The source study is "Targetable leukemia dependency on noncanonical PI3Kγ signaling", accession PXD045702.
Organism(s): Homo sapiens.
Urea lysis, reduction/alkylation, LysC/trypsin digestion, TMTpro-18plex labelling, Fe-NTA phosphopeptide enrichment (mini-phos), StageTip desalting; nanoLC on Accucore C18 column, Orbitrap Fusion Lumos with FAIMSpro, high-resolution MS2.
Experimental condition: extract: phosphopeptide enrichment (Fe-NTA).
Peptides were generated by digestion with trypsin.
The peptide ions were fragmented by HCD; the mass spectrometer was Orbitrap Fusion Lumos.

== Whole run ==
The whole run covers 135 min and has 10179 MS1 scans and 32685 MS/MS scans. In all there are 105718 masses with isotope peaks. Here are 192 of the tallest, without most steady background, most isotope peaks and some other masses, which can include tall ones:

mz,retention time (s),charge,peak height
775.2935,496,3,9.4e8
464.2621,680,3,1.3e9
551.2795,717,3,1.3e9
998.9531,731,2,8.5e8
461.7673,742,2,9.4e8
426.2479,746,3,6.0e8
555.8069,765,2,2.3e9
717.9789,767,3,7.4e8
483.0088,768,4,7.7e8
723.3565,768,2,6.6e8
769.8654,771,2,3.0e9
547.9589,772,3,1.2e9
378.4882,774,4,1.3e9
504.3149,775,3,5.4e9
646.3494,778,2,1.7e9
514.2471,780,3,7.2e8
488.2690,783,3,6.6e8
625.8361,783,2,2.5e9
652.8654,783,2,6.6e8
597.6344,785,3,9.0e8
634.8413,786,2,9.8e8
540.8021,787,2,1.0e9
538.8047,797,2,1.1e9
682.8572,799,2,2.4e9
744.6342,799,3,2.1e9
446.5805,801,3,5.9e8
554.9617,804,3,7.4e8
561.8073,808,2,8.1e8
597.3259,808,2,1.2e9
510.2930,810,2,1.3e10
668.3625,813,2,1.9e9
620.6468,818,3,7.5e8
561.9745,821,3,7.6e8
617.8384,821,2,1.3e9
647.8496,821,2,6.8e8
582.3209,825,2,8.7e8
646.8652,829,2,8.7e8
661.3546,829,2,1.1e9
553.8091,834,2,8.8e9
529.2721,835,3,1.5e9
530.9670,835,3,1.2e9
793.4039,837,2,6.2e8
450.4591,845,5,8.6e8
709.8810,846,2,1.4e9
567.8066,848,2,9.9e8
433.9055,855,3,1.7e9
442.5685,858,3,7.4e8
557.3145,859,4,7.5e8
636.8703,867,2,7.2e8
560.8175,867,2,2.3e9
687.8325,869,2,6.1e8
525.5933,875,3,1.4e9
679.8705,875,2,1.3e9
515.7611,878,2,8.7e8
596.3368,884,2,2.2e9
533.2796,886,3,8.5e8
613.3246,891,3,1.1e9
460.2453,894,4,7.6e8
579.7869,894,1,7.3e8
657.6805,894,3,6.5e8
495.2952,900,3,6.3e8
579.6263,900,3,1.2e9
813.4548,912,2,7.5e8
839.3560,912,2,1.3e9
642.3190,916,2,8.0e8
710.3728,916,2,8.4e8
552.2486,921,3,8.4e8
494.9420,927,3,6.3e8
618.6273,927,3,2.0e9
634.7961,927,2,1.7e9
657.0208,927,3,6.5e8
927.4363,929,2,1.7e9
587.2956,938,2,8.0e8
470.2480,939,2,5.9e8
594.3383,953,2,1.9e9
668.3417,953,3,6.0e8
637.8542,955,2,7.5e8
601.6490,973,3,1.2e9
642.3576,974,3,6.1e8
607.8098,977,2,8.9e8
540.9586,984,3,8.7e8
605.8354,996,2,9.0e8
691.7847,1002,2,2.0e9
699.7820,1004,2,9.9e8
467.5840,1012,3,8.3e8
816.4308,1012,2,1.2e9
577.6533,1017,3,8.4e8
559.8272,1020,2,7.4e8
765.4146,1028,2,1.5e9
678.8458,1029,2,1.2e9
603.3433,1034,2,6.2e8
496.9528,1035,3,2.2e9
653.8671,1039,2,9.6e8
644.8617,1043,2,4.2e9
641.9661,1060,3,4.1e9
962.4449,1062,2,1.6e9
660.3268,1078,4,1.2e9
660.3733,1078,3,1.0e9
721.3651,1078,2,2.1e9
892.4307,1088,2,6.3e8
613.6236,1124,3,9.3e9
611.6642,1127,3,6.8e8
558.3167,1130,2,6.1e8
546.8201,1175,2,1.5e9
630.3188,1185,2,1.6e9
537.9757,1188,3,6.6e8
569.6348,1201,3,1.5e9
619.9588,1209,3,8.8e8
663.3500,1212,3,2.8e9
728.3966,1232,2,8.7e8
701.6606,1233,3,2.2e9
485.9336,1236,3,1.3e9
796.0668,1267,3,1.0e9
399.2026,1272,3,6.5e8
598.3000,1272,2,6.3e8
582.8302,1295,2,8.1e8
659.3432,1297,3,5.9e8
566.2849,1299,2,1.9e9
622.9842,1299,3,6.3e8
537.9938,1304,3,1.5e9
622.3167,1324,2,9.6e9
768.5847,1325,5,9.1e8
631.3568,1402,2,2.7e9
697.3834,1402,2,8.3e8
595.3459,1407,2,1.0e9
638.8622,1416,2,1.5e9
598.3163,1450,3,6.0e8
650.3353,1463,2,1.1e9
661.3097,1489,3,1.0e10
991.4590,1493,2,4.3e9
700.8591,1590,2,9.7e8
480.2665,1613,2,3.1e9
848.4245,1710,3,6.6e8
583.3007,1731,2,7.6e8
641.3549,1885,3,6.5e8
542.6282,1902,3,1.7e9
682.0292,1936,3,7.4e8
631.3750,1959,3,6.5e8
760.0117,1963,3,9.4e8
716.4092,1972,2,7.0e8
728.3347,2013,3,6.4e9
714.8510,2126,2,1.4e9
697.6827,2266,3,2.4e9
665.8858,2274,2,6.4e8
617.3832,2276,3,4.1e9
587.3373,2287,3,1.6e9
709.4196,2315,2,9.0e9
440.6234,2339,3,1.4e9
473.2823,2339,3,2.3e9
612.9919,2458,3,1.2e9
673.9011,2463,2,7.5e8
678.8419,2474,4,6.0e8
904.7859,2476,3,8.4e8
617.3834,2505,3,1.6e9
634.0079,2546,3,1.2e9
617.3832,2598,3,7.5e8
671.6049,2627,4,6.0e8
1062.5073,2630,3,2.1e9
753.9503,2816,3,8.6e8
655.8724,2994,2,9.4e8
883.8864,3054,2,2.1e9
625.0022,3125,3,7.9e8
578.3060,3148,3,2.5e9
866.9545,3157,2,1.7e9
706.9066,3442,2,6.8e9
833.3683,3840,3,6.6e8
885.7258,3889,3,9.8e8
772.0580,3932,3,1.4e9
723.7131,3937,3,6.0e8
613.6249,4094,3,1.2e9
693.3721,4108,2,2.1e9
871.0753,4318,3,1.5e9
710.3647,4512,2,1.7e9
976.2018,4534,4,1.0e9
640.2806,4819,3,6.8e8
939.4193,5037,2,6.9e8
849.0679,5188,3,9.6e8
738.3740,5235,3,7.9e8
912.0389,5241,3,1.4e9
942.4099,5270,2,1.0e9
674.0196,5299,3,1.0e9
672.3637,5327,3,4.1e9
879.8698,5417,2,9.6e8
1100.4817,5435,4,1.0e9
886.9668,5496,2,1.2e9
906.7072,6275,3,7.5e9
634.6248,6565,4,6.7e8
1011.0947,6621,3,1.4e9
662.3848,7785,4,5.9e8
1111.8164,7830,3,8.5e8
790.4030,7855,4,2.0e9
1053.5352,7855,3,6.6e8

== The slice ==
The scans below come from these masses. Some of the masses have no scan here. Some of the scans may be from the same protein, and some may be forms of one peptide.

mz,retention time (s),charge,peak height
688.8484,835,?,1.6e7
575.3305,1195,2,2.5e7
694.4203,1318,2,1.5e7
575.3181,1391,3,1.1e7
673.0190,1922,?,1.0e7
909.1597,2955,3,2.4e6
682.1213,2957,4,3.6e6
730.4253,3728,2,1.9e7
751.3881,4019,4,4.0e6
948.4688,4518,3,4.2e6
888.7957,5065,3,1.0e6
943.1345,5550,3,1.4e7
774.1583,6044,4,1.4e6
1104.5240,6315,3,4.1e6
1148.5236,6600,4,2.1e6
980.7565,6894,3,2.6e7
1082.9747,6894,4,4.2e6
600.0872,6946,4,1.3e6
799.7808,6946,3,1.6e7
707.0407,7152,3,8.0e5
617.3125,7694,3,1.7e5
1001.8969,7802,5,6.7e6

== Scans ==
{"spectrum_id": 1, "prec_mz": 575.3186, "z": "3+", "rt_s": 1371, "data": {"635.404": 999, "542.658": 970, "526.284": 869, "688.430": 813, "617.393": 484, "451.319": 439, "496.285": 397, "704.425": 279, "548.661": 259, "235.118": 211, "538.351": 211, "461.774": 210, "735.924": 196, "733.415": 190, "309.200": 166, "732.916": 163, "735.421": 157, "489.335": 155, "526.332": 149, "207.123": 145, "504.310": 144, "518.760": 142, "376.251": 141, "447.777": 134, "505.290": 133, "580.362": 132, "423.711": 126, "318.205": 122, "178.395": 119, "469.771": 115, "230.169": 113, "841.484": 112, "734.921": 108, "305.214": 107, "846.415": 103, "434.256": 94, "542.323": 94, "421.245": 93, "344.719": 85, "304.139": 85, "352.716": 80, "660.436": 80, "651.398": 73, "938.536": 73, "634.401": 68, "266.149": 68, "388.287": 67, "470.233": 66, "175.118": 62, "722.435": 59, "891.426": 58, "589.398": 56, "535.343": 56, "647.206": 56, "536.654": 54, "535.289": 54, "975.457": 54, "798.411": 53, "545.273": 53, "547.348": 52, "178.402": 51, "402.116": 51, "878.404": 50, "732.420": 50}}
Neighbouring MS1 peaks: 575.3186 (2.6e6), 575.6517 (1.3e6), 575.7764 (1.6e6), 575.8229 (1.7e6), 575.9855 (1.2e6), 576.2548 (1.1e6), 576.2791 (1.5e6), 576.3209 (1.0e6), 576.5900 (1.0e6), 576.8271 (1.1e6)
Sequences that fit:
* [TMTpro]-ALQAPHS[Phospho]PSK[TMTpro] | very strong
Protein: Pre-B-cell leukemia transcription factor-interacting protein 1 (PBXIP1, Q96AQ6)
Peaks accounted for:
* 207.123 = internal-PH-CO
* 235.118 = internal-PH
* 305.214 = intact tag
* 309.200 = y3-H2O 2+
* 318.205 = y3 2+
* 352.716 = y4-H3PO4 2+
* 376.251 = b1
* 402.116 = internal-PHS[Phospho]
* 421.245 = y5-H3PO4 2+
* 451.319 = y1
* 461.774 = b6 2+
* 469.771 = y6-H3PO4 2+
* 470.233 = y5 2+
* 489.335 = b2
* 496.285 = b7-H3PO4 2+
* 505.290 = y7-H3PO4 2+
* 518.760 = y6 2+
* 538.351 = y2
* 542.658 = parent-H3PO4 3+
* 545.273 = b7 2+
* 589.398 = a3
* 617.393 = b3
* 635.404 = y3
* 660.436 = a4
* 688.430 = b4
* 704.425 = y4-H3PO4
* 841.484 = y5-H3PO4
* 938.536 = y6-H3PO4

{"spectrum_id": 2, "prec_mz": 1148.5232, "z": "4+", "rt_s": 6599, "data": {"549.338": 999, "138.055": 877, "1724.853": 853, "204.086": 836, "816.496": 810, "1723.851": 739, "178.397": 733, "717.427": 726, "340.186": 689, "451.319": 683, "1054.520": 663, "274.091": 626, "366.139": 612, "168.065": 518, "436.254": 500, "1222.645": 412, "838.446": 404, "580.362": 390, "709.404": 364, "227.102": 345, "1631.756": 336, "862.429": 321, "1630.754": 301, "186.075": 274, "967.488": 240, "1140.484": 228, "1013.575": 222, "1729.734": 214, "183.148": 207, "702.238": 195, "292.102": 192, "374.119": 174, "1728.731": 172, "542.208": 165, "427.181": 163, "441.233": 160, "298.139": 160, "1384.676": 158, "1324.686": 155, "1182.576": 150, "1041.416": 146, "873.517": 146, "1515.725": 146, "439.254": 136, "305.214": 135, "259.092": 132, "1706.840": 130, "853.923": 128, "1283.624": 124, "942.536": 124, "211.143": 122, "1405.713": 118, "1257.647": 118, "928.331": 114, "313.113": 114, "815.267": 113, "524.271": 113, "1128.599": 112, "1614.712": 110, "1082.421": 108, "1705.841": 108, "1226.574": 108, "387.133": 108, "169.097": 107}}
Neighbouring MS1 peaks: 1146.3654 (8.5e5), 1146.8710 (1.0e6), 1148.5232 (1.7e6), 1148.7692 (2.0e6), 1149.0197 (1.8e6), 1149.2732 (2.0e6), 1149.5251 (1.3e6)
Sequences that fit:
* [TMTpro]-MLPAVGS[Phospho]ADEEEDPAEEDC[Carbamidomethyl]PELVPIETTQSEEEEK[TMTpro] | very strong
Protein: Zinc-regulated GTPase metalloprotein activator 1A (ZNG1A, Q9BRT8)
Peaks accounted for:
* 169.097 = internal-PA
* 183.148 = internal-LP-CO
* 211.143 = internal-LP
* 227.102 = internal-PE
* 259.092 = internal-EE
* 298.139 = internal-PAE
* 305.214 = intact tag
* 340.186 = internal-PEL
* 374.119 = internal-DEE
* 387.133 = internal-C[Carbamidomethyl]PE
* 427.181 = internal-PAEE
* 436.254 = b1
* 439.254 = internal-PELV
* 441.233 = internal-PIET
* 451.319 = y1
* 542.208 = internal-PAEED
* 549.338 = b2
* 580.362 = y2
* 702.238 = internal-PAEEDC[Carbamidomethyl]
* 709.404 = y3
* 717.427 = b4
* 816.496 = b5
* 838.446 = y4
* 853.923 = y12-NH3 2+
* 862.429 = y12 2+
* 873.517 = b6
* 942.536 = b7-H3PO4
* 967.488 = y5
* 1013.575 = b8-H3PO4
* 1054.520 = y6
* 1128.599 = b9-H3PO4
* 1182.576 = y7
* 1226.574 = b9
* 1257.647 = b10-H3PO4
* 1283.624 = y8
* 1384.676 = y9
* 1515.725 = b12-H3PO4
* 1630.754 = b13-H3PO4
* 1631.756 = b13-H3PO4 iso1
* 1705.841 = y12-H2O
* 1706.840 = y12-NH3
* 1723.851 = y12
* 1724.853 = y12 iso1
* 1728.731 = b13
* 1729.734 = b13 iso1

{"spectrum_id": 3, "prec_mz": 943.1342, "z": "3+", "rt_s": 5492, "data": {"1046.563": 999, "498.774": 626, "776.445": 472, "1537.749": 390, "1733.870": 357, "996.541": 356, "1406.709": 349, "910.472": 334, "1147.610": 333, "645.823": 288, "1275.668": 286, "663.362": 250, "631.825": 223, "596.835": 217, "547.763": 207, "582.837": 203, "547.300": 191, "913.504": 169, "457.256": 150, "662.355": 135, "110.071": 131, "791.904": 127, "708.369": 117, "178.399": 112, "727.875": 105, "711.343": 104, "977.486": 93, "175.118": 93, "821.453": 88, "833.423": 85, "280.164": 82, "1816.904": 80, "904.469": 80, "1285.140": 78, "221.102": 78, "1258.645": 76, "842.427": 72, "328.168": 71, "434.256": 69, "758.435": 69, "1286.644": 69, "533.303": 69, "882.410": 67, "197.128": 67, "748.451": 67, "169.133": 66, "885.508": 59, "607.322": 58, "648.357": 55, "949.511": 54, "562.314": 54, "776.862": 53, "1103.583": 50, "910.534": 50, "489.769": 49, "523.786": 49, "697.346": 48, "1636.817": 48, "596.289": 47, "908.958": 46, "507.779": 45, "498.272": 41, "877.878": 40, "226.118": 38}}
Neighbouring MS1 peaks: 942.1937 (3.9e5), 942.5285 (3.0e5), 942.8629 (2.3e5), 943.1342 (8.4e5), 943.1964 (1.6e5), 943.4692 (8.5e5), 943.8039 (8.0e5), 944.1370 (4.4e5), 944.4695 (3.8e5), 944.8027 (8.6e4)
Sequences that fit:
* [TMTpro]-EQTLHT[Phospho]PVMMQTPQLTSTIMR | very strong
Protein: Cohesin subunit SA-2 (STAG2, Q8N3U4)
Peaks accounted for:
* 110.071 = immonium H
* 169.133 = internal-PV-CO
* 175.118 = y1
* 197.128 = internal-PV
* 226.118 = internal-PQ
* 328.168 = internal-PVM
* 434.256 = b1
* 457.256 = b5 2+
* 498.774 = b6-H3PO4 2+
* 523.786 = y9 2+
* 547.300 = b7-H3PO4 2+
* 547.763 = b6 2+
* 562.314 = b2
* 596.289 = b7 2+
* 596.835 = b8-H3PO4 2+
* 607.322 = y5
* 645.823 = b8 2+
* 662.355 = b9-H3PO4 2+
* 663.362 = b3
* 708.369 = y6
* 711.343 = b9 2+
* 727.875 = b10-H3PO4 2+
* 748.451 = a4
* 758.435 = b4-H2O
* 776.445 = b4
* 776.862 = b10 2+
* 791.904 = b11-H3PO4 2+
* 821.453 = y7
* 842.427 = b12-H3PO4 2+
* 882.410 = b12-H2O 2+
* 885.508 = a5
* 908.958 = y16-H3PO4 2+
* 910.472 = parent-H3PO4 3+
* 913.504 = b5
* 949.511 = y8
* 977.486 = y17-H3PO4 2+
* 996.541 = b6-H3PO4
* 1046.563 = y9
* 1147.610 = y10
* 1258.645 = y11-NH3
* 1275.668 = y11
* 1406.709 = y12
* 1537.749 = y13
* 1636.817 = y14
* 1733.870 = y15
* 1816.904 = y16-H3PO4

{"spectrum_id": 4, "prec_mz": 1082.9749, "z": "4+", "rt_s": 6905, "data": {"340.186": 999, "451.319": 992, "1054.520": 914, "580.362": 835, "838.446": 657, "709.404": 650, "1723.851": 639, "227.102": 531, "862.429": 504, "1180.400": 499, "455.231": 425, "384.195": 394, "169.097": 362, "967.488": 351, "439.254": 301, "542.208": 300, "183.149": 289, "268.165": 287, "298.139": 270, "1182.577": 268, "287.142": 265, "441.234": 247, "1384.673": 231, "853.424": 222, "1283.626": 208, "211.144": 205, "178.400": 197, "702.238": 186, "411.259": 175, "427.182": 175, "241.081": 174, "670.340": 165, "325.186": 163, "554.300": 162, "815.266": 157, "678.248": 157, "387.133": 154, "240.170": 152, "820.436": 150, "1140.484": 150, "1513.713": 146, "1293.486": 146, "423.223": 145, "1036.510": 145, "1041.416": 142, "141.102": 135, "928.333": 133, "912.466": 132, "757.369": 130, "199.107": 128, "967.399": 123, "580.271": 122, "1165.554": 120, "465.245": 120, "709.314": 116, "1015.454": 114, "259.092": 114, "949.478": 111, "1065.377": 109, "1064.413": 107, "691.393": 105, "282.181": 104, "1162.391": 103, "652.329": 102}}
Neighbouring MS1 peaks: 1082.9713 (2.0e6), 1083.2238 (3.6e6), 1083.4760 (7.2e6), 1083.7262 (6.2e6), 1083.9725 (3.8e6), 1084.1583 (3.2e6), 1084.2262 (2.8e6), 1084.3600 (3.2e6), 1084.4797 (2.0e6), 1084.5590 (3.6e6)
Relative to scan 2, this peptide measures about 262.19 Da lighter. Recurring here: scan 2's y4, y5, y6, y7, y8, y9, y12 and y12 2+. Shifted by that mass: scan 2's b2 to 287.142, b4 to 455.231, b5 to 554.300.
Sequences that fit:
* [Acetyl]-MLPAVGS[Phospho]ADEEEDPAEEDC[Carbamidomethyl]PELVPIETTQSEEEEK[TMTpro] | strong
Protein: Zinc-regulated GTPase metalloprotein activator 1A (ZNG1A, Q9BRT8)
Peaks accounted for:
* 141.102 = internal-PA-CO
* 169.097 = internal-PA
* 183.149 = internal-LP-CO
* 199.107 = internal-PE-CO
* 211.144 = internal-LP
* 227.102 = internal-PE
* 241.081 = internal-EE-H2O
* 259.092 = internal-EE
* 268.165 = internal-PAV
* 282.181 = internal-LPA
* 287.142 = b2
* 298.139 = internal-PAE
* 325.186 = internal-PAVG
* 340.186 = internal-PEL
* 384.195 = b3
* 387.133 = internal-C[Carbamidomethyl]PE
* 427.182 = internal-PAEE
* 439.254 = internal-PELV
* 441.234 = internal-PIET
* 451.319 = y1
* 455.231 = b4
* 542.208 = internal-PAEED
* 554.300 = b5
* 580.362 = y2
* 670.340 = internal-PIETTQ
* 691.393 = y3-H2O
* 702.238 = internal-PAEEDC[Carbamidomethyl]
* 709.404 = y3
* 757.369 = y10 2+
* 820.436 = y4-H2O
* 838.446 = y4
* 853.424 = y12-H2O 2+
* 862.429 = y12 2+
* 949.478 = y5-H2O
* 967.488 = y5
* 1036.510 = y6-H2O
* 1054.520 = y6
* 1165.554 = y7-NH3
* 1182.577 = y7
* 1283.626 = y8
* 1384.673 = y9
* 1513.713 = y10
* 1723.851 = y12

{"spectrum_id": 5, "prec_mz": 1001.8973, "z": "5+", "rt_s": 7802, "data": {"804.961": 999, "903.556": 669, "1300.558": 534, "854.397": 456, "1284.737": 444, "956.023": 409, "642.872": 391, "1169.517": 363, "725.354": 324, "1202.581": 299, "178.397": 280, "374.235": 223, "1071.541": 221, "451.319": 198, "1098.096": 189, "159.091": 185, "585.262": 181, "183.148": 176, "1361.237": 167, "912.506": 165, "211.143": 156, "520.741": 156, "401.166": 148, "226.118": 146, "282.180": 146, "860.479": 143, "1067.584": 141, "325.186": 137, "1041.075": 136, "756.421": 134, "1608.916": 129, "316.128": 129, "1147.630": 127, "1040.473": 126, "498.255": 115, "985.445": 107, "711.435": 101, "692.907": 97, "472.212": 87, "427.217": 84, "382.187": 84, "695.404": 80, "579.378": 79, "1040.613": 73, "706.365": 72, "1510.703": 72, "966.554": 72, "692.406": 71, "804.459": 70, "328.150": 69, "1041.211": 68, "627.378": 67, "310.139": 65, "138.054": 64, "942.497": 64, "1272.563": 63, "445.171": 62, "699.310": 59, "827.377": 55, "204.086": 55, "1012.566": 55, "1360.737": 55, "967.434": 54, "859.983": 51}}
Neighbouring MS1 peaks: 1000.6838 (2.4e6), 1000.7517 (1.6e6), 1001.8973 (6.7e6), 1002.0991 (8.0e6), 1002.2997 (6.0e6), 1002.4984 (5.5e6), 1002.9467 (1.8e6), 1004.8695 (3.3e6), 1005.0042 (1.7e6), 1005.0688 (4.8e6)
Sequences that fit:
* [TMTpro]-S[Phospho]PGVEWEMPLATDSPTSDPTEVVNGISSQPQVPFHPNLQK[TMTpro] via the M+1 peak | strong
Protein: Dynamin-binding protein (DNMBP, Q6XZF7)
Peaks accounted for:
* 159.091 = immonium W
* 183.148 = internal-PL-CO
* 211.143 = internal-PL
* 226.118 = internal-QP
* 282.180 = internal-PLA
* 310.139 = internal-PTE-H2O
* 316.128 = internal-EW
* 325.186 = internal-PQV
* 328.150 = internal-PTE
* 382.187 = internal-PFH
* 401.166 = internal-TDSP
* 427.217 = internal-PTEV
* 445.171 = internal-EWE
* 451.319 = y1
* 472.212 = b1
* 498.255 = internal-PLATD
* 579.378 = y2
* 627.378 = b4-H3PO4
* 642.872 = y8 2+
* 692.406 = y9 2+
* 692.907 = y9 2+ iso1
* 706.365 = internal-PQVPFH
* 725.354 = b4
* 756.421 = b5-H3PO4
* 804.961 = y11 2+
* 854.397 = b5
* 860.479 = y12-NH3 2+
* 903.556 = y5
* 912.506 = y13 2+
* 942.497 = b6-H3PO4
* 956.023 = y14 2+
* 1012.566 = y15 2+
* 1040.473 = b6
* 1040.613 = y6
* 1041.075 = y16 2+
* 1071.541 = b7-H3PO4
* 1098.096 = y17 2+
* 1147.630 = y18 2+
* 1169.517 = b7
* 1202.581 = b8-H3PO4
* 1272.563 = a8
* 1284.737 = y8
* 1300.558 = b8
* 1360.737 = y22 2+
* 1361.237 = y22 2+ iso1
* 1510.703 = b10
* 1608.916 = y11

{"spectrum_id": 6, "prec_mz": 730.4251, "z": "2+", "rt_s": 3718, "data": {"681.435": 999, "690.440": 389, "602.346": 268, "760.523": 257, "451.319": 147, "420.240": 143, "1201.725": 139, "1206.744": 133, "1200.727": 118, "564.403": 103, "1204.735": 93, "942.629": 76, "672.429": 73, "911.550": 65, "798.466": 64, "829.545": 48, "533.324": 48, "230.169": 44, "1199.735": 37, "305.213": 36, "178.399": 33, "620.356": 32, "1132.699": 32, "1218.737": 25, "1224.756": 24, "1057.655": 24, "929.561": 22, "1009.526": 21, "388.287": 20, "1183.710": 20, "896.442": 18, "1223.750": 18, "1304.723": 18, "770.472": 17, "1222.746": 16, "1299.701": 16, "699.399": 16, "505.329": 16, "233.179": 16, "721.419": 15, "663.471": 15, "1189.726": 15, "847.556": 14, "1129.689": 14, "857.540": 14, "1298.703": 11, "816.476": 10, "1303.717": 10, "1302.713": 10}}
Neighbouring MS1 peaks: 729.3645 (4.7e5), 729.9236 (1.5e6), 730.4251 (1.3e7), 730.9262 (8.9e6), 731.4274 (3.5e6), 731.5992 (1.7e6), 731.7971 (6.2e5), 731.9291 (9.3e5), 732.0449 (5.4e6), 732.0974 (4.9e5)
Sequences that fit:
* [TMTpro]-DIS[Phospho]PVLK[TMTpro] | strong
* [TMTpro]-DLS[Phospho]PVLK[TMTpro] | very weak
Leucine and isoleucine cannot be told apart here.
Protein: Adenine phosphoribosyltransferase (APRT, P07741) (or a close relative)
Fragments explained for the leading candidate:
* 305.213 = intact tag
* 420.240 = b1
* 451.319 = y1
* 505.329 = a2
* 533.324 = b2
* 564.403 = y2
* 602.346 = b3-H3PO4
* 663.471 = y3
* 681.435 = parent-H3PO4 2+
* 699.399 = b4-H3PO4
* 721.419 = parent-H2O 2+
* 760.523 = y4
* 798.466 = b5-H3PO4
* 829.545 = y5-H3PO4
* 896.442 = b5
* 911.550 = b6-H3PO4
* 942.629 = y6-H3PO4
* 1009.526 = b6

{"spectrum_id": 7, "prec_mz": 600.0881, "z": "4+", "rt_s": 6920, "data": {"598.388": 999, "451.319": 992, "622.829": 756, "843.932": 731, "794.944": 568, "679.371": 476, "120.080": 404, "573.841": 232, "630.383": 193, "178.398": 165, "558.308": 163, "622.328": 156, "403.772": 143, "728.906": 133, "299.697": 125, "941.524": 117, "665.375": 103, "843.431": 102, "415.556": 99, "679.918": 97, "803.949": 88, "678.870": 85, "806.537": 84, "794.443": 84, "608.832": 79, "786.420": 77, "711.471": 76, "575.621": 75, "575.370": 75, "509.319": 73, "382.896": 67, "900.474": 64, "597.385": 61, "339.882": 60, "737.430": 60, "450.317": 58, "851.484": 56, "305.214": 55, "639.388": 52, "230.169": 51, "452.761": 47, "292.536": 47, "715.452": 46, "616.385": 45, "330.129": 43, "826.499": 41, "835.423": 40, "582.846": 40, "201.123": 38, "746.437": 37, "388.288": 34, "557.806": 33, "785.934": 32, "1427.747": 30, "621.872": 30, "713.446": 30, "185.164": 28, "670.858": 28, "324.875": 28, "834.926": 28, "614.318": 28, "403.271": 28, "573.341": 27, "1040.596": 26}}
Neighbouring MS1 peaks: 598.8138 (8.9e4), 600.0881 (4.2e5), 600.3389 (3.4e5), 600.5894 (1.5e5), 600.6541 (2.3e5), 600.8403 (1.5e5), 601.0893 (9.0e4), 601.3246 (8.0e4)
Sequences that fit:
* [TMTpro]-K[TMTpro]S[Phospho]PNELVDDLFK[TMTpro] | very strong
Protein: NSFL1 cofactor p47 (NSFL1C, Q9UNZ2)
Peaks accounted for:
* 120.080 = immonium F
* 299.697 = y2 2+
* 305.214 = intact tag
* 330.129 = internal-VDD
* 403.772 = b2-H3PO4 2+
* 451.319 = y1
* 452.761 = b2 2+
* 509.319 = b4-H3PO4 2+
* 558.308 = b4 2+
* 573.841 = b5-H3PO4 2+
* 598.388 = y2
* 614.318 = b5-NH3 2+
* 622.829 = b5 2+
* 630.383 = b6-H3PO4 2+
* 670.858 = b6-NH3 2+
* 679.371 = b6 2+
* 679.918 = b7-H3PO4 2+
* 711.471 = y3
* 728.906 = b7 2+
* 737.430 = b8-H3PO4 2+
* 786.420 = b8 2+
* 794.944 = b9-H3PO4 2+
* 806.537 = b2-H3PO4
* 826.499 = y4
* 834.926 = b9-H2O 2+
* 835.423 = b9-NH3 2+
* 843.932 = b9 2+
* 851.484 = b10-H3PO4 2+
* 900.474 = b10 2+
* 941.524 = y5
* 1040.596 = y6

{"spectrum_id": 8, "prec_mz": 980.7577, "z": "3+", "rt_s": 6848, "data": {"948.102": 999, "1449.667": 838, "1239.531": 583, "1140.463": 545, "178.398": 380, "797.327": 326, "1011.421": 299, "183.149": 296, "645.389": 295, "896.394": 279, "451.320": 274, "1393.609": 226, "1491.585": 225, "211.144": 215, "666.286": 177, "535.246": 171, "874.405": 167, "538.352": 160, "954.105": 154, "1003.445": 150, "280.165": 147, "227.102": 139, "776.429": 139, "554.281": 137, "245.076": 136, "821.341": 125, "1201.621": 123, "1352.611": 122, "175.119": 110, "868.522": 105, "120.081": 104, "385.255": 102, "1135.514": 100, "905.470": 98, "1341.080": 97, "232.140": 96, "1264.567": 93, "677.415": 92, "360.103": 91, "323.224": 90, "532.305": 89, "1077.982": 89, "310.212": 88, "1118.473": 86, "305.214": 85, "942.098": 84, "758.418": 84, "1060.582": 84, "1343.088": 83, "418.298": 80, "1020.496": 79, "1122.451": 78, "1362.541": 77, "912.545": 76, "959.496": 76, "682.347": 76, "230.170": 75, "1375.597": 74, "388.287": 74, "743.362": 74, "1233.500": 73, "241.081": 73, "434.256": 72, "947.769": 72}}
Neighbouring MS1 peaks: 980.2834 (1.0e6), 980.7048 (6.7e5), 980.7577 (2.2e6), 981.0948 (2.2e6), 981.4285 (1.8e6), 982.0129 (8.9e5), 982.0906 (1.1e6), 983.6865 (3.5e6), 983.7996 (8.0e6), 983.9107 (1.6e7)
Sequences that fit:
* [TMTpro]-GTS[Phospho]LMEDDEEPIVEDVMMSSEGR | moderate
* [TMTpro]-GT[Phospho]SLMEDDEEPIVEDVMMSSEGR | very weak
The peaks do not settle the modification site.
Protein: Cohesin subunit SA-2 (STAG2, Q8N3U4)
Fragments explained for the leading candidate:
* 175.119 = y1
* 183.149 = internal-PI-CO
* 211.144 = internal-PI
* 227.102 = internal-EP
* 232.140 = y2
* 245.076 = internal-ED
* 305.214 = intact tag
* 310.212 = internal-PIV
* 360.103 = internal-EDD
* 532.305 = b3-H3PO4
* 535.246 = y5
* 554.281 = internal-PIVED
* 645.389 = b4-H3PO4
* 666.286 = y6
* 743.362 = b4
* 776.429 = b5-H3PO4
* 797.327 = y7
* 874.405 = b5
* 896.394 = y8
* 905.470 = b6-H3PO4
* 948.102 = parent-H3PO4 3+
* 1003.445 = b6
* 1011.421 = y9
* 1020.496 = b7-H3PO4
* 1118.473 = b7
* 1122.451 = y10-H2O
* 1135.514 = b8-H3PO4
* 1140.463 = y10
* 1233.500 = b8
* 1239.531 = y11
* 1264.567 = b9-H3PO4
* 1352.611 = y12
* 1362.541 = b9
* 1393.609 = b10-H3PO4
* 1449.667 = y13
* 1491.585 = b10

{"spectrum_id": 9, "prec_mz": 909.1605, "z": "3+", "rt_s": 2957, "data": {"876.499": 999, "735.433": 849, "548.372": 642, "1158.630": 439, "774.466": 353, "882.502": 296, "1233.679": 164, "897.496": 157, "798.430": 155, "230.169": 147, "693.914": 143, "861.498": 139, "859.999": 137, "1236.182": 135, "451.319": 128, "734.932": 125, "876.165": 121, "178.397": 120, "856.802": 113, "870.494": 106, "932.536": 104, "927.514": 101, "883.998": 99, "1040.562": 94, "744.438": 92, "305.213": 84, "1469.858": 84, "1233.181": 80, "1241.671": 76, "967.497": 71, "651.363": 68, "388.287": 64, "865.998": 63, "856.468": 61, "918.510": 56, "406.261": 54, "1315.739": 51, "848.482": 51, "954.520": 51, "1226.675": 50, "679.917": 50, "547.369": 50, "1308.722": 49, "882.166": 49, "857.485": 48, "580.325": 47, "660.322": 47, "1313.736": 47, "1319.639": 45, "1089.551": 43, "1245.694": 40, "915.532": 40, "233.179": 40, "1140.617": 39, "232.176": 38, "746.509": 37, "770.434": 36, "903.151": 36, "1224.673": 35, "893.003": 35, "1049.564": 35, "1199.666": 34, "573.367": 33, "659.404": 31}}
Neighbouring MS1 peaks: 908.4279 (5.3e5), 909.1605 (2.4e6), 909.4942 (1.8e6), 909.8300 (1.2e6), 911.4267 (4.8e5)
Sequences that fit:
* [TMTpro]-TSSAFVGK[TMTpro]T[Phospho]PEASPEPK[TMTpro] | very strong
Protein: 26S proteasome non-ATPase regulatory subunit 1 (PSMD1, Q99460)
Peaks accounted for:
* 305.213 = intact tag
* 406.261 = b1
* 451.319 = y1
* 548.372 = y2
* 580.325 = b3
* 651.363 = b4
* 659.404 = y3-H2O
* 693.914 = b8 2+
* 735.433 = b9-H3PO4 2+
* 770.434 = a5
* 774.466 = y4
* 798.430 = b5
* 848.482 = b11-H3PO4 2+
* 861.498 = y5
* 865.998 = y11-H3PO4 2+
* 876.499 = parent-H3PO4 3+
* 883.998 = b12-H3PO4 2+
* 897.496 = b6
* 903.151 = parent-H2O 3+
* 915.532 = y12-H3PO4 2+
* 927.514 = b13-H3PO4 2+
* 932.536 = y6
* 954.520 = b7
* 967.497 = b13-H2O 2+
* 1040.562 = b15-H3PO4 2+
* 1089.551 = b15 2+
* 1140.617 = y8-H2O
* 1158.630 = y8
* 1241.671 = y9-H3PO4
* 1469.858 = b9-H3PO4

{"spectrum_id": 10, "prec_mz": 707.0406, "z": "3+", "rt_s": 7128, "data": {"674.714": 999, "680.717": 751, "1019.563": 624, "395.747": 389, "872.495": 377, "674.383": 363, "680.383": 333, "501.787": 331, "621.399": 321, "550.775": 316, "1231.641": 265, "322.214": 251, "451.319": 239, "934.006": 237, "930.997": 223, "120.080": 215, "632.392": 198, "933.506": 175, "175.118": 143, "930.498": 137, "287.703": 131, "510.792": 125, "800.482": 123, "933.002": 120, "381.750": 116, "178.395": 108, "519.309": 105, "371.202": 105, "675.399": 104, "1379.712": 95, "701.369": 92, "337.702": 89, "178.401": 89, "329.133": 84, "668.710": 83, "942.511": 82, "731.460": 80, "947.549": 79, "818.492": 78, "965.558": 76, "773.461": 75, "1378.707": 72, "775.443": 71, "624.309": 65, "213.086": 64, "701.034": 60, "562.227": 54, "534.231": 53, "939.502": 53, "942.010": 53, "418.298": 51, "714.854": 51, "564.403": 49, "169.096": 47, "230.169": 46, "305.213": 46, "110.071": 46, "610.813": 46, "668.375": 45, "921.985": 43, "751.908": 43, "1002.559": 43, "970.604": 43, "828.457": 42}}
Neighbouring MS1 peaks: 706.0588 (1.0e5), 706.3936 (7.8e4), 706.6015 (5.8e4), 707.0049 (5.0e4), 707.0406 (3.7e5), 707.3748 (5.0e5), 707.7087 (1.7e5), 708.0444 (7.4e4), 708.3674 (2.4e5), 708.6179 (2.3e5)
Sequences that fit:
* [TMTpro]-IRS[Phospho]FPDFPTPGVVFR | very strong
Protein: Adenine phosphoribosyltransferase (APRT, P07741)
Peaks accounted for:
* 120.080 = immonium F
* 175.118 = y1
* 213.086 = internal-PD
* 287.703 = b2 2+
* 305.213 = intact tag
* 322.214 = b3-H3PO4 2+
* 337.702 = y6 2+
* 371.202 = b3 2+
* 395.747 = b4-H3PO4 2+
* 418.298 = b1
* 501.787 = b6-H3PO4 2+
* 550.775 = b6 2+
* 624.309 = b7 2+
* 674.383 = parent-H3PO4 3+
* 701.034 = parent-H2O 3+
* 701.369 = parent-NH3 3+
* 775.443 = y7
* 872.495 = y8
* 1002.559 = b6-H3PO4
* 1019.563 = y9
* 1231.641 = y11
* 1378.707 = y12
* 1379.712 = y12 iso1

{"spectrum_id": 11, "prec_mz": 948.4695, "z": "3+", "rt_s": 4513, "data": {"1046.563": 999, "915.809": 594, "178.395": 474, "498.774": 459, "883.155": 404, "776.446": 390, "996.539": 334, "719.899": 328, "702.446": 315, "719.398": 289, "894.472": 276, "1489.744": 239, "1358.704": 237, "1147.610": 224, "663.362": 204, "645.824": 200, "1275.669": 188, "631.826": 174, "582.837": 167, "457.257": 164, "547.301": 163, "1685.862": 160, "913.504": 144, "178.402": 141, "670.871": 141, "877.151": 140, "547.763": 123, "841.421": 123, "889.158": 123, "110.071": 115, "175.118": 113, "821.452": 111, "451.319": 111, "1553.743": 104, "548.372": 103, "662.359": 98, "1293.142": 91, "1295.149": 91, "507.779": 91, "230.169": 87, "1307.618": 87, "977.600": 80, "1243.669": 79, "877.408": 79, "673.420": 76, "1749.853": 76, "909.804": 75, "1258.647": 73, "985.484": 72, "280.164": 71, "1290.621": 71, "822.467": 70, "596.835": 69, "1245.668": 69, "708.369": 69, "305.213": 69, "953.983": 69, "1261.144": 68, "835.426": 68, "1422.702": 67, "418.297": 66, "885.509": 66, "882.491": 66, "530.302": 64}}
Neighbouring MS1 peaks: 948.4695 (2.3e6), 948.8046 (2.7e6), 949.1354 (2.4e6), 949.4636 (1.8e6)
Compared with scan 3, the neutral mass is about 16.01 Da heavier. Recurring here: that scan's b6 2+, b8 2+, y1, y6, y7, y9, y10 and y11. Shifted by that mass: scan 3's y12 to 1422.702, y13 to 1553.743, y15 to 1749.853.
Sequences that fit:
* [TMTpro]-EQTLHT[Phospho]PVMM[Oxidation]QTPQLTSTIMR | very strong
Protein: Cohesin subunit SA-2 (STAG2, Q8N3U4)
Peaks accounted for:
* 110.071 = immonium H
* 175.118 = y1
* 305.213 = intact tag
* 457.257 = b5 2+
* 498.774 = b6-H3PO4 2+
* 547.301 = b7-H3PO4 2+
* 547.763 = b6 2+
* 596.835 = b8-H3PO4 2+
* 645.824 = b8 2+
* 662.359 = b9-H3PO4 2+
* 663.362 = b3
* 708.369 = y6
* 776.446 = b4
* 821.452 = y7
* 885.509 = a5
* 913.504 = b5
* 915.809 = parent-H3PO4 3+
* 985.484 = y17-H3PO4 2+
* 996.539 = b6-H3PO4
* 1046.563 = y9
* 1147.610 = y10
* 1258.647 = y11-NH3
* 1275.669 = y11
* 1358.704 = y12-CH4SO
* 1422.702 = y12
* 1489.744 = y13-CH4SO
* 1553.743 = y13
* 1685.862 = y15-CH4SO
* 1749.853 = y15

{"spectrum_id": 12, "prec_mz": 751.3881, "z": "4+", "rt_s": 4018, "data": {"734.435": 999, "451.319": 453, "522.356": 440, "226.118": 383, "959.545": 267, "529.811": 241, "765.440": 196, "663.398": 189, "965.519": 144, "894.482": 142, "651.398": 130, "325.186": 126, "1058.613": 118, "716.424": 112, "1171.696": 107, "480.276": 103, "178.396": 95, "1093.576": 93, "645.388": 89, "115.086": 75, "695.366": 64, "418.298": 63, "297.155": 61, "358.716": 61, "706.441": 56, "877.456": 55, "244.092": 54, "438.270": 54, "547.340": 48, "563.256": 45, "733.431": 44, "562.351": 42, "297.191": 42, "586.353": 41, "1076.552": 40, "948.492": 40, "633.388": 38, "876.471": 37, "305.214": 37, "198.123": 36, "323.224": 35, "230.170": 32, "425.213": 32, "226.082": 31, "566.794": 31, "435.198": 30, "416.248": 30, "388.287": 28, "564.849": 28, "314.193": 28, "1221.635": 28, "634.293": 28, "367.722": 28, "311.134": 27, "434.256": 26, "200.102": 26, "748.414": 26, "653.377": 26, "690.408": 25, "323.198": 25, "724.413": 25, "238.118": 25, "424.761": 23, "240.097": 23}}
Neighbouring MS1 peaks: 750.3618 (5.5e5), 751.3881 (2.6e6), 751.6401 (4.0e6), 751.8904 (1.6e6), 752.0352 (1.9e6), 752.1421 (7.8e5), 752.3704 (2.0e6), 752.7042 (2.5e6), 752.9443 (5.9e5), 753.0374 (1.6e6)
Sequences that fit:
* [TMTpro]-LGSTAPQVLSTSS[Phospho]PAQQAENEAK[TMTpro] | moderate
* [TMTpro]-LGSTAPQVLSTS[Phospho]SPAQQAENEAK[TMTpro] | very weak
* [TMTpro]-LGSTAPQVLS[Phospho]TSSPAQQAENEAK[TMTpro] | very weak
* [TMTpro]-LGSTAPQVLST[Phospho]SSPAQQAENEAK[TMTpro] | very weak
The peaks do not settle the modification site.
Protein: NSFL1 cofactor p47 (NSFL1C, Q9UNZ2)
Fragments explained for the leading candidate:
* 198.123 = internal-PQ-CO
* 200.102 = internal-AQ
* 226.082 = internal-EN-H2O
* 226.118 = internal-PQ
* 244.092 = internal-EN
* 297.155 = internal-APQ
* 305.214 = intact tag
* 325.186 = internal-PQV
* 418.298 = b1
* 425.213 = internal-PAQQ
* 438.270 = internal-PQVL
* 451.319 = y1
* 522.356 = y2
* 562.351 = b3
* 633.388 = y3-H2O
* 645.388 = b4-H2O
* 651.398 = y3
* 663.398 = b4
* 695.366 = y10 2+
* 706.441 = a5
* 716.424 = b5-H2O
* 734.435 = b5
* 748.414 = y4-NH3
* 765.440 = y4
* 876.471 = y5-H2O
* 877.456 = y5-NH3
* 894.482 = y5
* 948.492 = y6-NH3
* 959.545 = b7
* 965.519 = y6
* 1058.613 = b8
* 1076.552 = y7-NH3
* 1093.576 = y7
* 1171.696 = b9
* 1221.635 = y8

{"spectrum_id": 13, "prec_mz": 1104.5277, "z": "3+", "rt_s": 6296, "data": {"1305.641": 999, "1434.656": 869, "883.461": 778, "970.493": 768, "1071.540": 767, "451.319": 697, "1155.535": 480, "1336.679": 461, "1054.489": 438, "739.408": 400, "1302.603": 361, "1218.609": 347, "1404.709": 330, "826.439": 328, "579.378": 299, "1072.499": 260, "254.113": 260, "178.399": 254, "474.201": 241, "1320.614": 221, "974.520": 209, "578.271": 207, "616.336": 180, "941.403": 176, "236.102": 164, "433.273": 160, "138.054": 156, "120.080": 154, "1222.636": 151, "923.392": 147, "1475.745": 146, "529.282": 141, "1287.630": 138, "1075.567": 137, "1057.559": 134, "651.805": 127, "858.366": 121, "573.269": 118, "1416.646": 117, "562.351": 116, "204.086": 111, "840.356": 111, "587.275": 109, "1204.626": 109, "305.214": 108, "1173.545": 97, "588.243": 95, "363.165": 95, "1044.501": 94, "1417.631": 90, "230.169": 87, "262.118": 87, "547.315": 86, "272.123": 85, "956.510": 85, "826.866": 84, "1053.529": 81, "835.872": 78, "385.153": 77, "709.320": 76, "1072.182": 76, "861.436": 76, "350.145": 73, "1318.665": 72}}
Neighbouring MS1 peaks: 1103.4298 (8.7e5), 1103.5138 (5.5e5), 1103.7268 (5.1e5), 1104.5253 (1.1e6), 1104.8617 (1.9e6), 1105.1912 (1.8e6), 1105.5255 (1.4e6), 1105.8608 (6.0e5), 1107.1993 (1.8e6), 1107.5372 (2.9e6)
Sequences that fit:
* [TMTpro]-QNS[Phospho]GSTLTFNPSSMAVSFTSGSC[Carbamidomethyl]QK[TMTpro] | strong
Protein: Dynamin-binding protein (DNMBP, Q6XZF7)
Peaks accounted for:
* 120.080 = immonium F
* 254.113 = internal-PSS-H2O
* 262.118 = internal-FN
* 272.123 = internal-PSS
* 305.214 = intact tag
* 363.165 = internal-TFN
* 433.273 = b1
* 451.319 = y1
* 474.201 = internal-PSSMA
* 547.315 = b2
* 562.351 = y2-NH3
* 573.269 = internal-PSSMAV
* 579.378 = y2
* 616.336 = b3-H3PO4
* 739.408 = y3
* 826.439 = y4
* 840.356 = b5-H2O
* 858.366 = b5
* 861.436 = b6-H3PO4
* 883.461 = y5
* 941.403 = b6-H2O
* 970.493 = y6
* 974.520 = b7-H3PO4
* 1044.501 = a7
* 1053.529 = y7-H2O
* 1054.489 = b7-H2O
* 1071.540 = y7
* 1072.499 = b7
* 1075.567 = b8-H3PO4
* 1155.535 = b8-H2O
* 1173.545 = b8
* 1218.609 = y8
* 1222.636 = b9-H3PO4
* 1287.630 = y9-H2O
* 1302.603 = b9-H2O
* 1305.641 = y9
* 1320.614 = b9
* 1336.679 = b10-H3PO4
* 1404.709 = y10
* 1416.646 = b10-H2O
* 1417.631 = b10-NH3
* 1434.656 = b10
* 1475.745 = y11

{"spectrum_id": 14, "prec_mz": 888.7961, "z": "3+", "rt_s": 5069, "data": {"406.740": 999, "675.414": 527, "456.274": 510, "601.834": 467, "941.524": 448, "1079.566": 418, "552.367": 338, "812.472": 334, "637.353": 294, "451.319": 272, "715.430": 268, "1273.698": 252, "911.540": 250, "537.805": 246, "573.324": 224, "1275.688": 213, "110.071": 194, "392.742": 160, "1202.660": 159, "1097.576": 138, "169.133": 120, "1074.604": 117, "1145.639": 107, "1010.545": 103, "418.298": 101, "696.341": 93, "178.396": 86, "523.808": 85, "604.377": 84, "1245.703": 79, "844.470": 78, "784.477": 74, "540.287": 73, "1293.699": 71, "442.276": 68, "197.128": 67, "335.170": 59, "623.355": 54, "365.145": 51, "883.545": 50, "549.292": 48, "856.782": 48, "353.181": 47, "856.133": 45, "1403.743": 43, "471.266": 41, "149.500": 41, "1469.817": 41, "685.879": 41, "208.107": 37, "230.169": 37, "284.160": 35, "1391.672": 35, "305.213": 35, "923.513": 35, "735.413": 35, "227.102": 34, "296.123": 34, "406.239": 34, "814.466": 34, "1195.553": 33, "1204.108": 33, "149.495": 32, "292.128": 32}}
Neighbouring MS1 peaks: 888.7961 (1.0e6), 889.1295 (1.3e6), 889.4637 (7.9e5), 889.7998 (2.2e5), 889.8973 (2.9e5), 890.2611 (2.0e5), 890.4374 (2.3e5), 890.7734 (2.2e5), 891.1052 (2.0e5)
Sequences that fit:
* [TMTpro]-LWAHVYAGAPVSS[Phospho]PEYTK[TMTpro] | very strong
Protein: Ubiquitin-conjugating enzyme E2 K (UBE2K, P61086)
Peaks accounted for:
* 110.071 = immonium H
* 169.133 = internal-PV-CO
* 197.128 = internal-PV
* 227.102 = internal-PE
* 284.160 = internal-PVS
* 292.128 = internal-YAG
* 305.213 = intact tag
* 406.740 = b4 2+
* 418.298 = b1
* 451.319 = y1
* 456.274 = b5 2+
* 471.266 = y5 2+
* 537.805 = b6 2+
* 549.292 = y7-H3PO4 2+
* 552.367 = y2
* 573.324 = b7 2+
* 601.834 = b8 2+
* 604.377 = b2
* 637.353 = b9 2+
* 675.414 = b3
* 685.879 = b10 2+
* 696.341 = y9 2+
* 715.430 = y3
* 735.413 = b11 2+
* 784.477 = a4
* 812.472 = b4
* 844.470 = y4
* 856.133 = parent-H3PO4 3+
* 883.545 = a5
* 911.540 = b5
* 923.513 = y5-H2O
* 941.524 = y5
* 1010.545 = y6-H3PO4
* 1074.604 = b6
* 1097.576 = y7-H3PO4
* 1145.639 = b7
* 1195.553 = y7
* 1202.660 = b8
* 1245.703 = a9
* 1273.698 = b9
* 1293.699 = y9-H3PO4
* 1391.672 = y9
* 1469.817 = b11

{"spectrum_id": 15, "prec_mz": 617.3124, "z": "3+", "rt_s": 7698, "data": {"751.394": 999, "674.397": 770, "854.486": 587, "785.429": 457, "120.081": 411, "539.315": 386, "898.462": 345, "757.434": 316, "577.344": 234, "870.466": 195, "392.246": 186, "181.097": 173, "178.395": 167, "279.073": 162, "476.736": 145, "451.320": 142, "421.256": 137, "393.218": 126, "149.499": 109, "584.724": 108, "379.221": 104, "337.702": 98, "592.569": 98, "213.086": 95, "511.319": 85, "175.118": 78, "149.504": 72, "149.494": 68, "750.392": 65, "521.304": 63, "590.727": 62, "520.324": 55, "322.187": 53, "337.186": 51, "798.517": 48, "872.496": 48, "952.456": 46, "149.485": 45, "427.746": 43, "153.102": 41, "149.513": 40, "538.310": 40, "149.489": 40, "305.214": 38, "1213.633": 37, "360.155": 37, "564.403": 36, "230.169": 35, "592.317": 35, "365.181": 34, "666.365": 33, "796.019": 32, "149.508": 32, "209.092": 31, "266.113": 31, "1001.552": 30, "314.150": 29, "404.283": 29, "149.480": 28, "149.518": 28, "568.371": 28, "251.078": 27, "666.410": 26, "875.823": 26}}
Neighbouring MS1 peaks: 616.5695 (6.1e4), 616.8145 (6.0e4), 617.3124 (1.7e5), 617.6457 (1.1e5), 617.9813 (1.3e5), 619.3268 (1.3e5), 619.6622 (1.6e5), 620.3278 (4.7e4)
Sequences that fit:
* [TMTpro]-SFPDFPT[Phospho]PGVVFR | very strong
Protein: Adenine phosphoribosyltransferase (APRT, P07741)
Peaks accounted for:
* 120.081 = immonium F
* 175.118 = y1
* 213.086 = internal-PD
* 251.078 = internal-PT[Phospho]-CO
* 279.073 = internal-PT[Phospho]
* 305.214 = intact tag
* 322.187 = y2
* 337.702 = y6 2+
* 360.155 = internal-FPD
* 379.221 = y7-H3PO4 2+
* 392.246 = b1
* 421.256 = y3
* 427.746 = y8-H3PO4 2+
* 476.736 = y8 2+
* 511.319 = a2
* 520.324 = y4
* 521.304 = b2-H2O
* 539.315 = b2
* 577.344 = y5
* 674.397 = y6
* 751.394 = b4
* 757.434 = y7-H3PO4
* 854.486 = y8-H3PO4
* 870.466 = a5
* 898.462 = b5
* 952.456 = y8
* 1001.552 = y9-H3PO4
* 1213.633 = y11-H3PO4

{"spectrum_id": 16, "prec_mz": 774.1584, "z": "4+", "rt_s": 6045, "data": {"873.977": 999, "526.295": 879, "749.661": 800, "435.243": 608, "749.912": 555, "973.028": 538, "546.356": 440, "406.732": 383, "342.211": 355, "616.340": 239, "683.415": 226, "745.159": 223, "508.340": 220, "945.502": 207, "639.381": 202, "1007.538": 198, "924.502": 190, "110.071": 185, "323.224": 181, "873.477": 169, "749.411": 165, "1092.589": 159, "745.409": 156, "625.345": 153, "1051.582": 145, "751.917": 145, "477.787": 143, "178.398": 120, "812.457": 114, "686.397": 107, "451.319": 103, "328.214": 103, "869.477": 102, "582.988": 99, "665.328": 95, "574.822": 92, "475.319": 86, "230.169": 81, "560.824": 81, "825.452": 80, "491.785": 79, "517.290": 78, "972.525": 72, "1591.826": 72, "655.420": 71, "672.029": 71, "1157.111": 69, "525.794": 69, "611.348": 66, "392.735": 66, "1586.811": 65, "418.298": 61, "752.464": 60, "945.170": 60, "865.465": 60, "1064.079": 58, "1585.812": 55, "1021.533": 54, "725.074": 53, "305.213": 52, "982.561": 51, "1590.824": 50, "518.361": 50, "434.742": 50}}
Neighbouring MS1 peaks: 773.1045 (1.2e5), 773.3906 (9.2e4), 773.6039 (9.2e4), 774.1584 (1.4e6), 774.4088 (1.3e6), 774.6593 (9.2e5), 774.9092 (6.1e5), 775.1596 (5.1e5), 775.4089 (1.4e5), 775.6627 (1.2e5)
Sequences that fit: unknown

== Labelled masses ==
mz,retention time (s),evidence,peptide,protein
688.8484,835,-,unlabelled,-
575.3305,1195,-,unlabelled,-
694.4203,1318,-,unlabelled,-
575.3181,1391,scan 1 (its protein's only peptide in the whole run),[TMTpro]-ALQAPHS[Phospho]PSK[TMTpro],PBXIP1 (rests on one peptide)
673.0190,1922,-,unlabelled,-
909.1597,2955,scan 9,[TMTpro]-TSSAFVGK[TMTpro]T[Phospho]PEASPEPK[TMTpro],PSMD1
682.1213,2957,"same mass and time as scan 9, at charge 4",[TMTpro]-TSSAFVGK[TMTpro]T[Phospho]PEASPEPK[TMTpro],PSMD1
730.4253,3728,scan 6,[TMTpro]-DIS[Phospho]PVLK[TMTpro],APRT (or a close relative)
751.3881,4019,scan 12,[TMTpro]-LGSTAPQVLSTSS[Phospho]PAQQAENEAK[TMTpro] (site uncertain),NSFL1C
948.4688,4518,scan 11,[TMTpro]-EQTLHT[Phospho]PVMM[Oxidation]QTPQLTSTIMR,STAG2
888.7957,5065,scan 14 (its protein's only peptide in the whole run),[TMTpro]-LWAHVYAGAPVSS[Phospho]PEYTK[TMTpro],UBE2K (rests on one peptide)
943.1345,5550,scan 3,[TMTpro]-EQTLHT[Phospho]PVMMQTPQLTSTIMR,STAG2
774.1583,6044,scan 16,unlabelled,-
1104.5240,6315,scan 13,[TMTpro]-QNS[Phospho]GSTLTFNPSSMAVSFTSGSC[Carbamidomethyl]QK[TMTpro],DNMBP
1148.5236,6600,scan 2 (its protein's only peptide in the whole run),[TMTpro]-MLPAVGS[Phospho]ADEEEDPAEEDC[Carbamidomethyl]PELVPIETTQSEEEEK[TMTpro],ZNG1A (rests on one peptide)
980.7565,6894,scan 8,[TMTpro]-GTS[Phospho]LMEDDEEPIVEDVMMSSEGR (site uncertain),STAG2
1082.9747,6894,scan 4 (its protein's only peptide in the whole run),[Acetyl]-MLPAVGS[Phospho]ADEEEDPAEEDC[Carbamidomethyl]PELVPIETTQSEEEEK[TMTpro],ZNG1A (rests on one peptide)
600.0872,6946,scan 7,[TMTpro]-K[TMTpro]S[Phospho]PNELVDDLFK[TMTpro],NSFL1C
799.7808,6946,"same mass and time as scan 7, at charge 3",[TMTpro]-K[TMTpro]S[Phospho]PNELVDDLFK[TMTpro],NSFL1C
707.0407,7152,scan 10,[TMTpro]-IRS[Phospho]FPDFPTPGVVFR,APRT
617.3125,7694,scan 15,[TMTpro]-SFPDFPT[Phospho]PGVVFR,APRT
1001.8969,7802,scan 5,[TMTpro]-S[Phospho]PGVEWEMPLATDSPTSDPTEVVNGISSQPQVPFHPNLQK[TMTpro] via the M+1 peak,DNMBP

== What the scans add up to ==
- Scans 3, 8 and 11: 2 peptides of Cohesin subunit SA-2 (STAG2, Q8N3U4). These scans cover residues 1107-1127 and 1159-1181 of its 1231 residues.
- Scans 5 and 13: 2 peptides of Dynamin-binding protein (DNMBP, Q6XZF7). These scans cover residues 387-426 and 1377-1401 of its 1577 residues.
- Scans 6, 10 and 15: 3 peptides of Adenine phosphoribosyltransferase (APRT, P07741). These scans cover residues 13-34 of its 180 residues. 1 of the peptides could also come from a close relative.
- Scans 7 and 12: 2 peptides of NSFL1 cofactor p47 (NSFL1C, Q9UNZ2). These scans cover residues 113-124 and 260-282 of its 370 residues.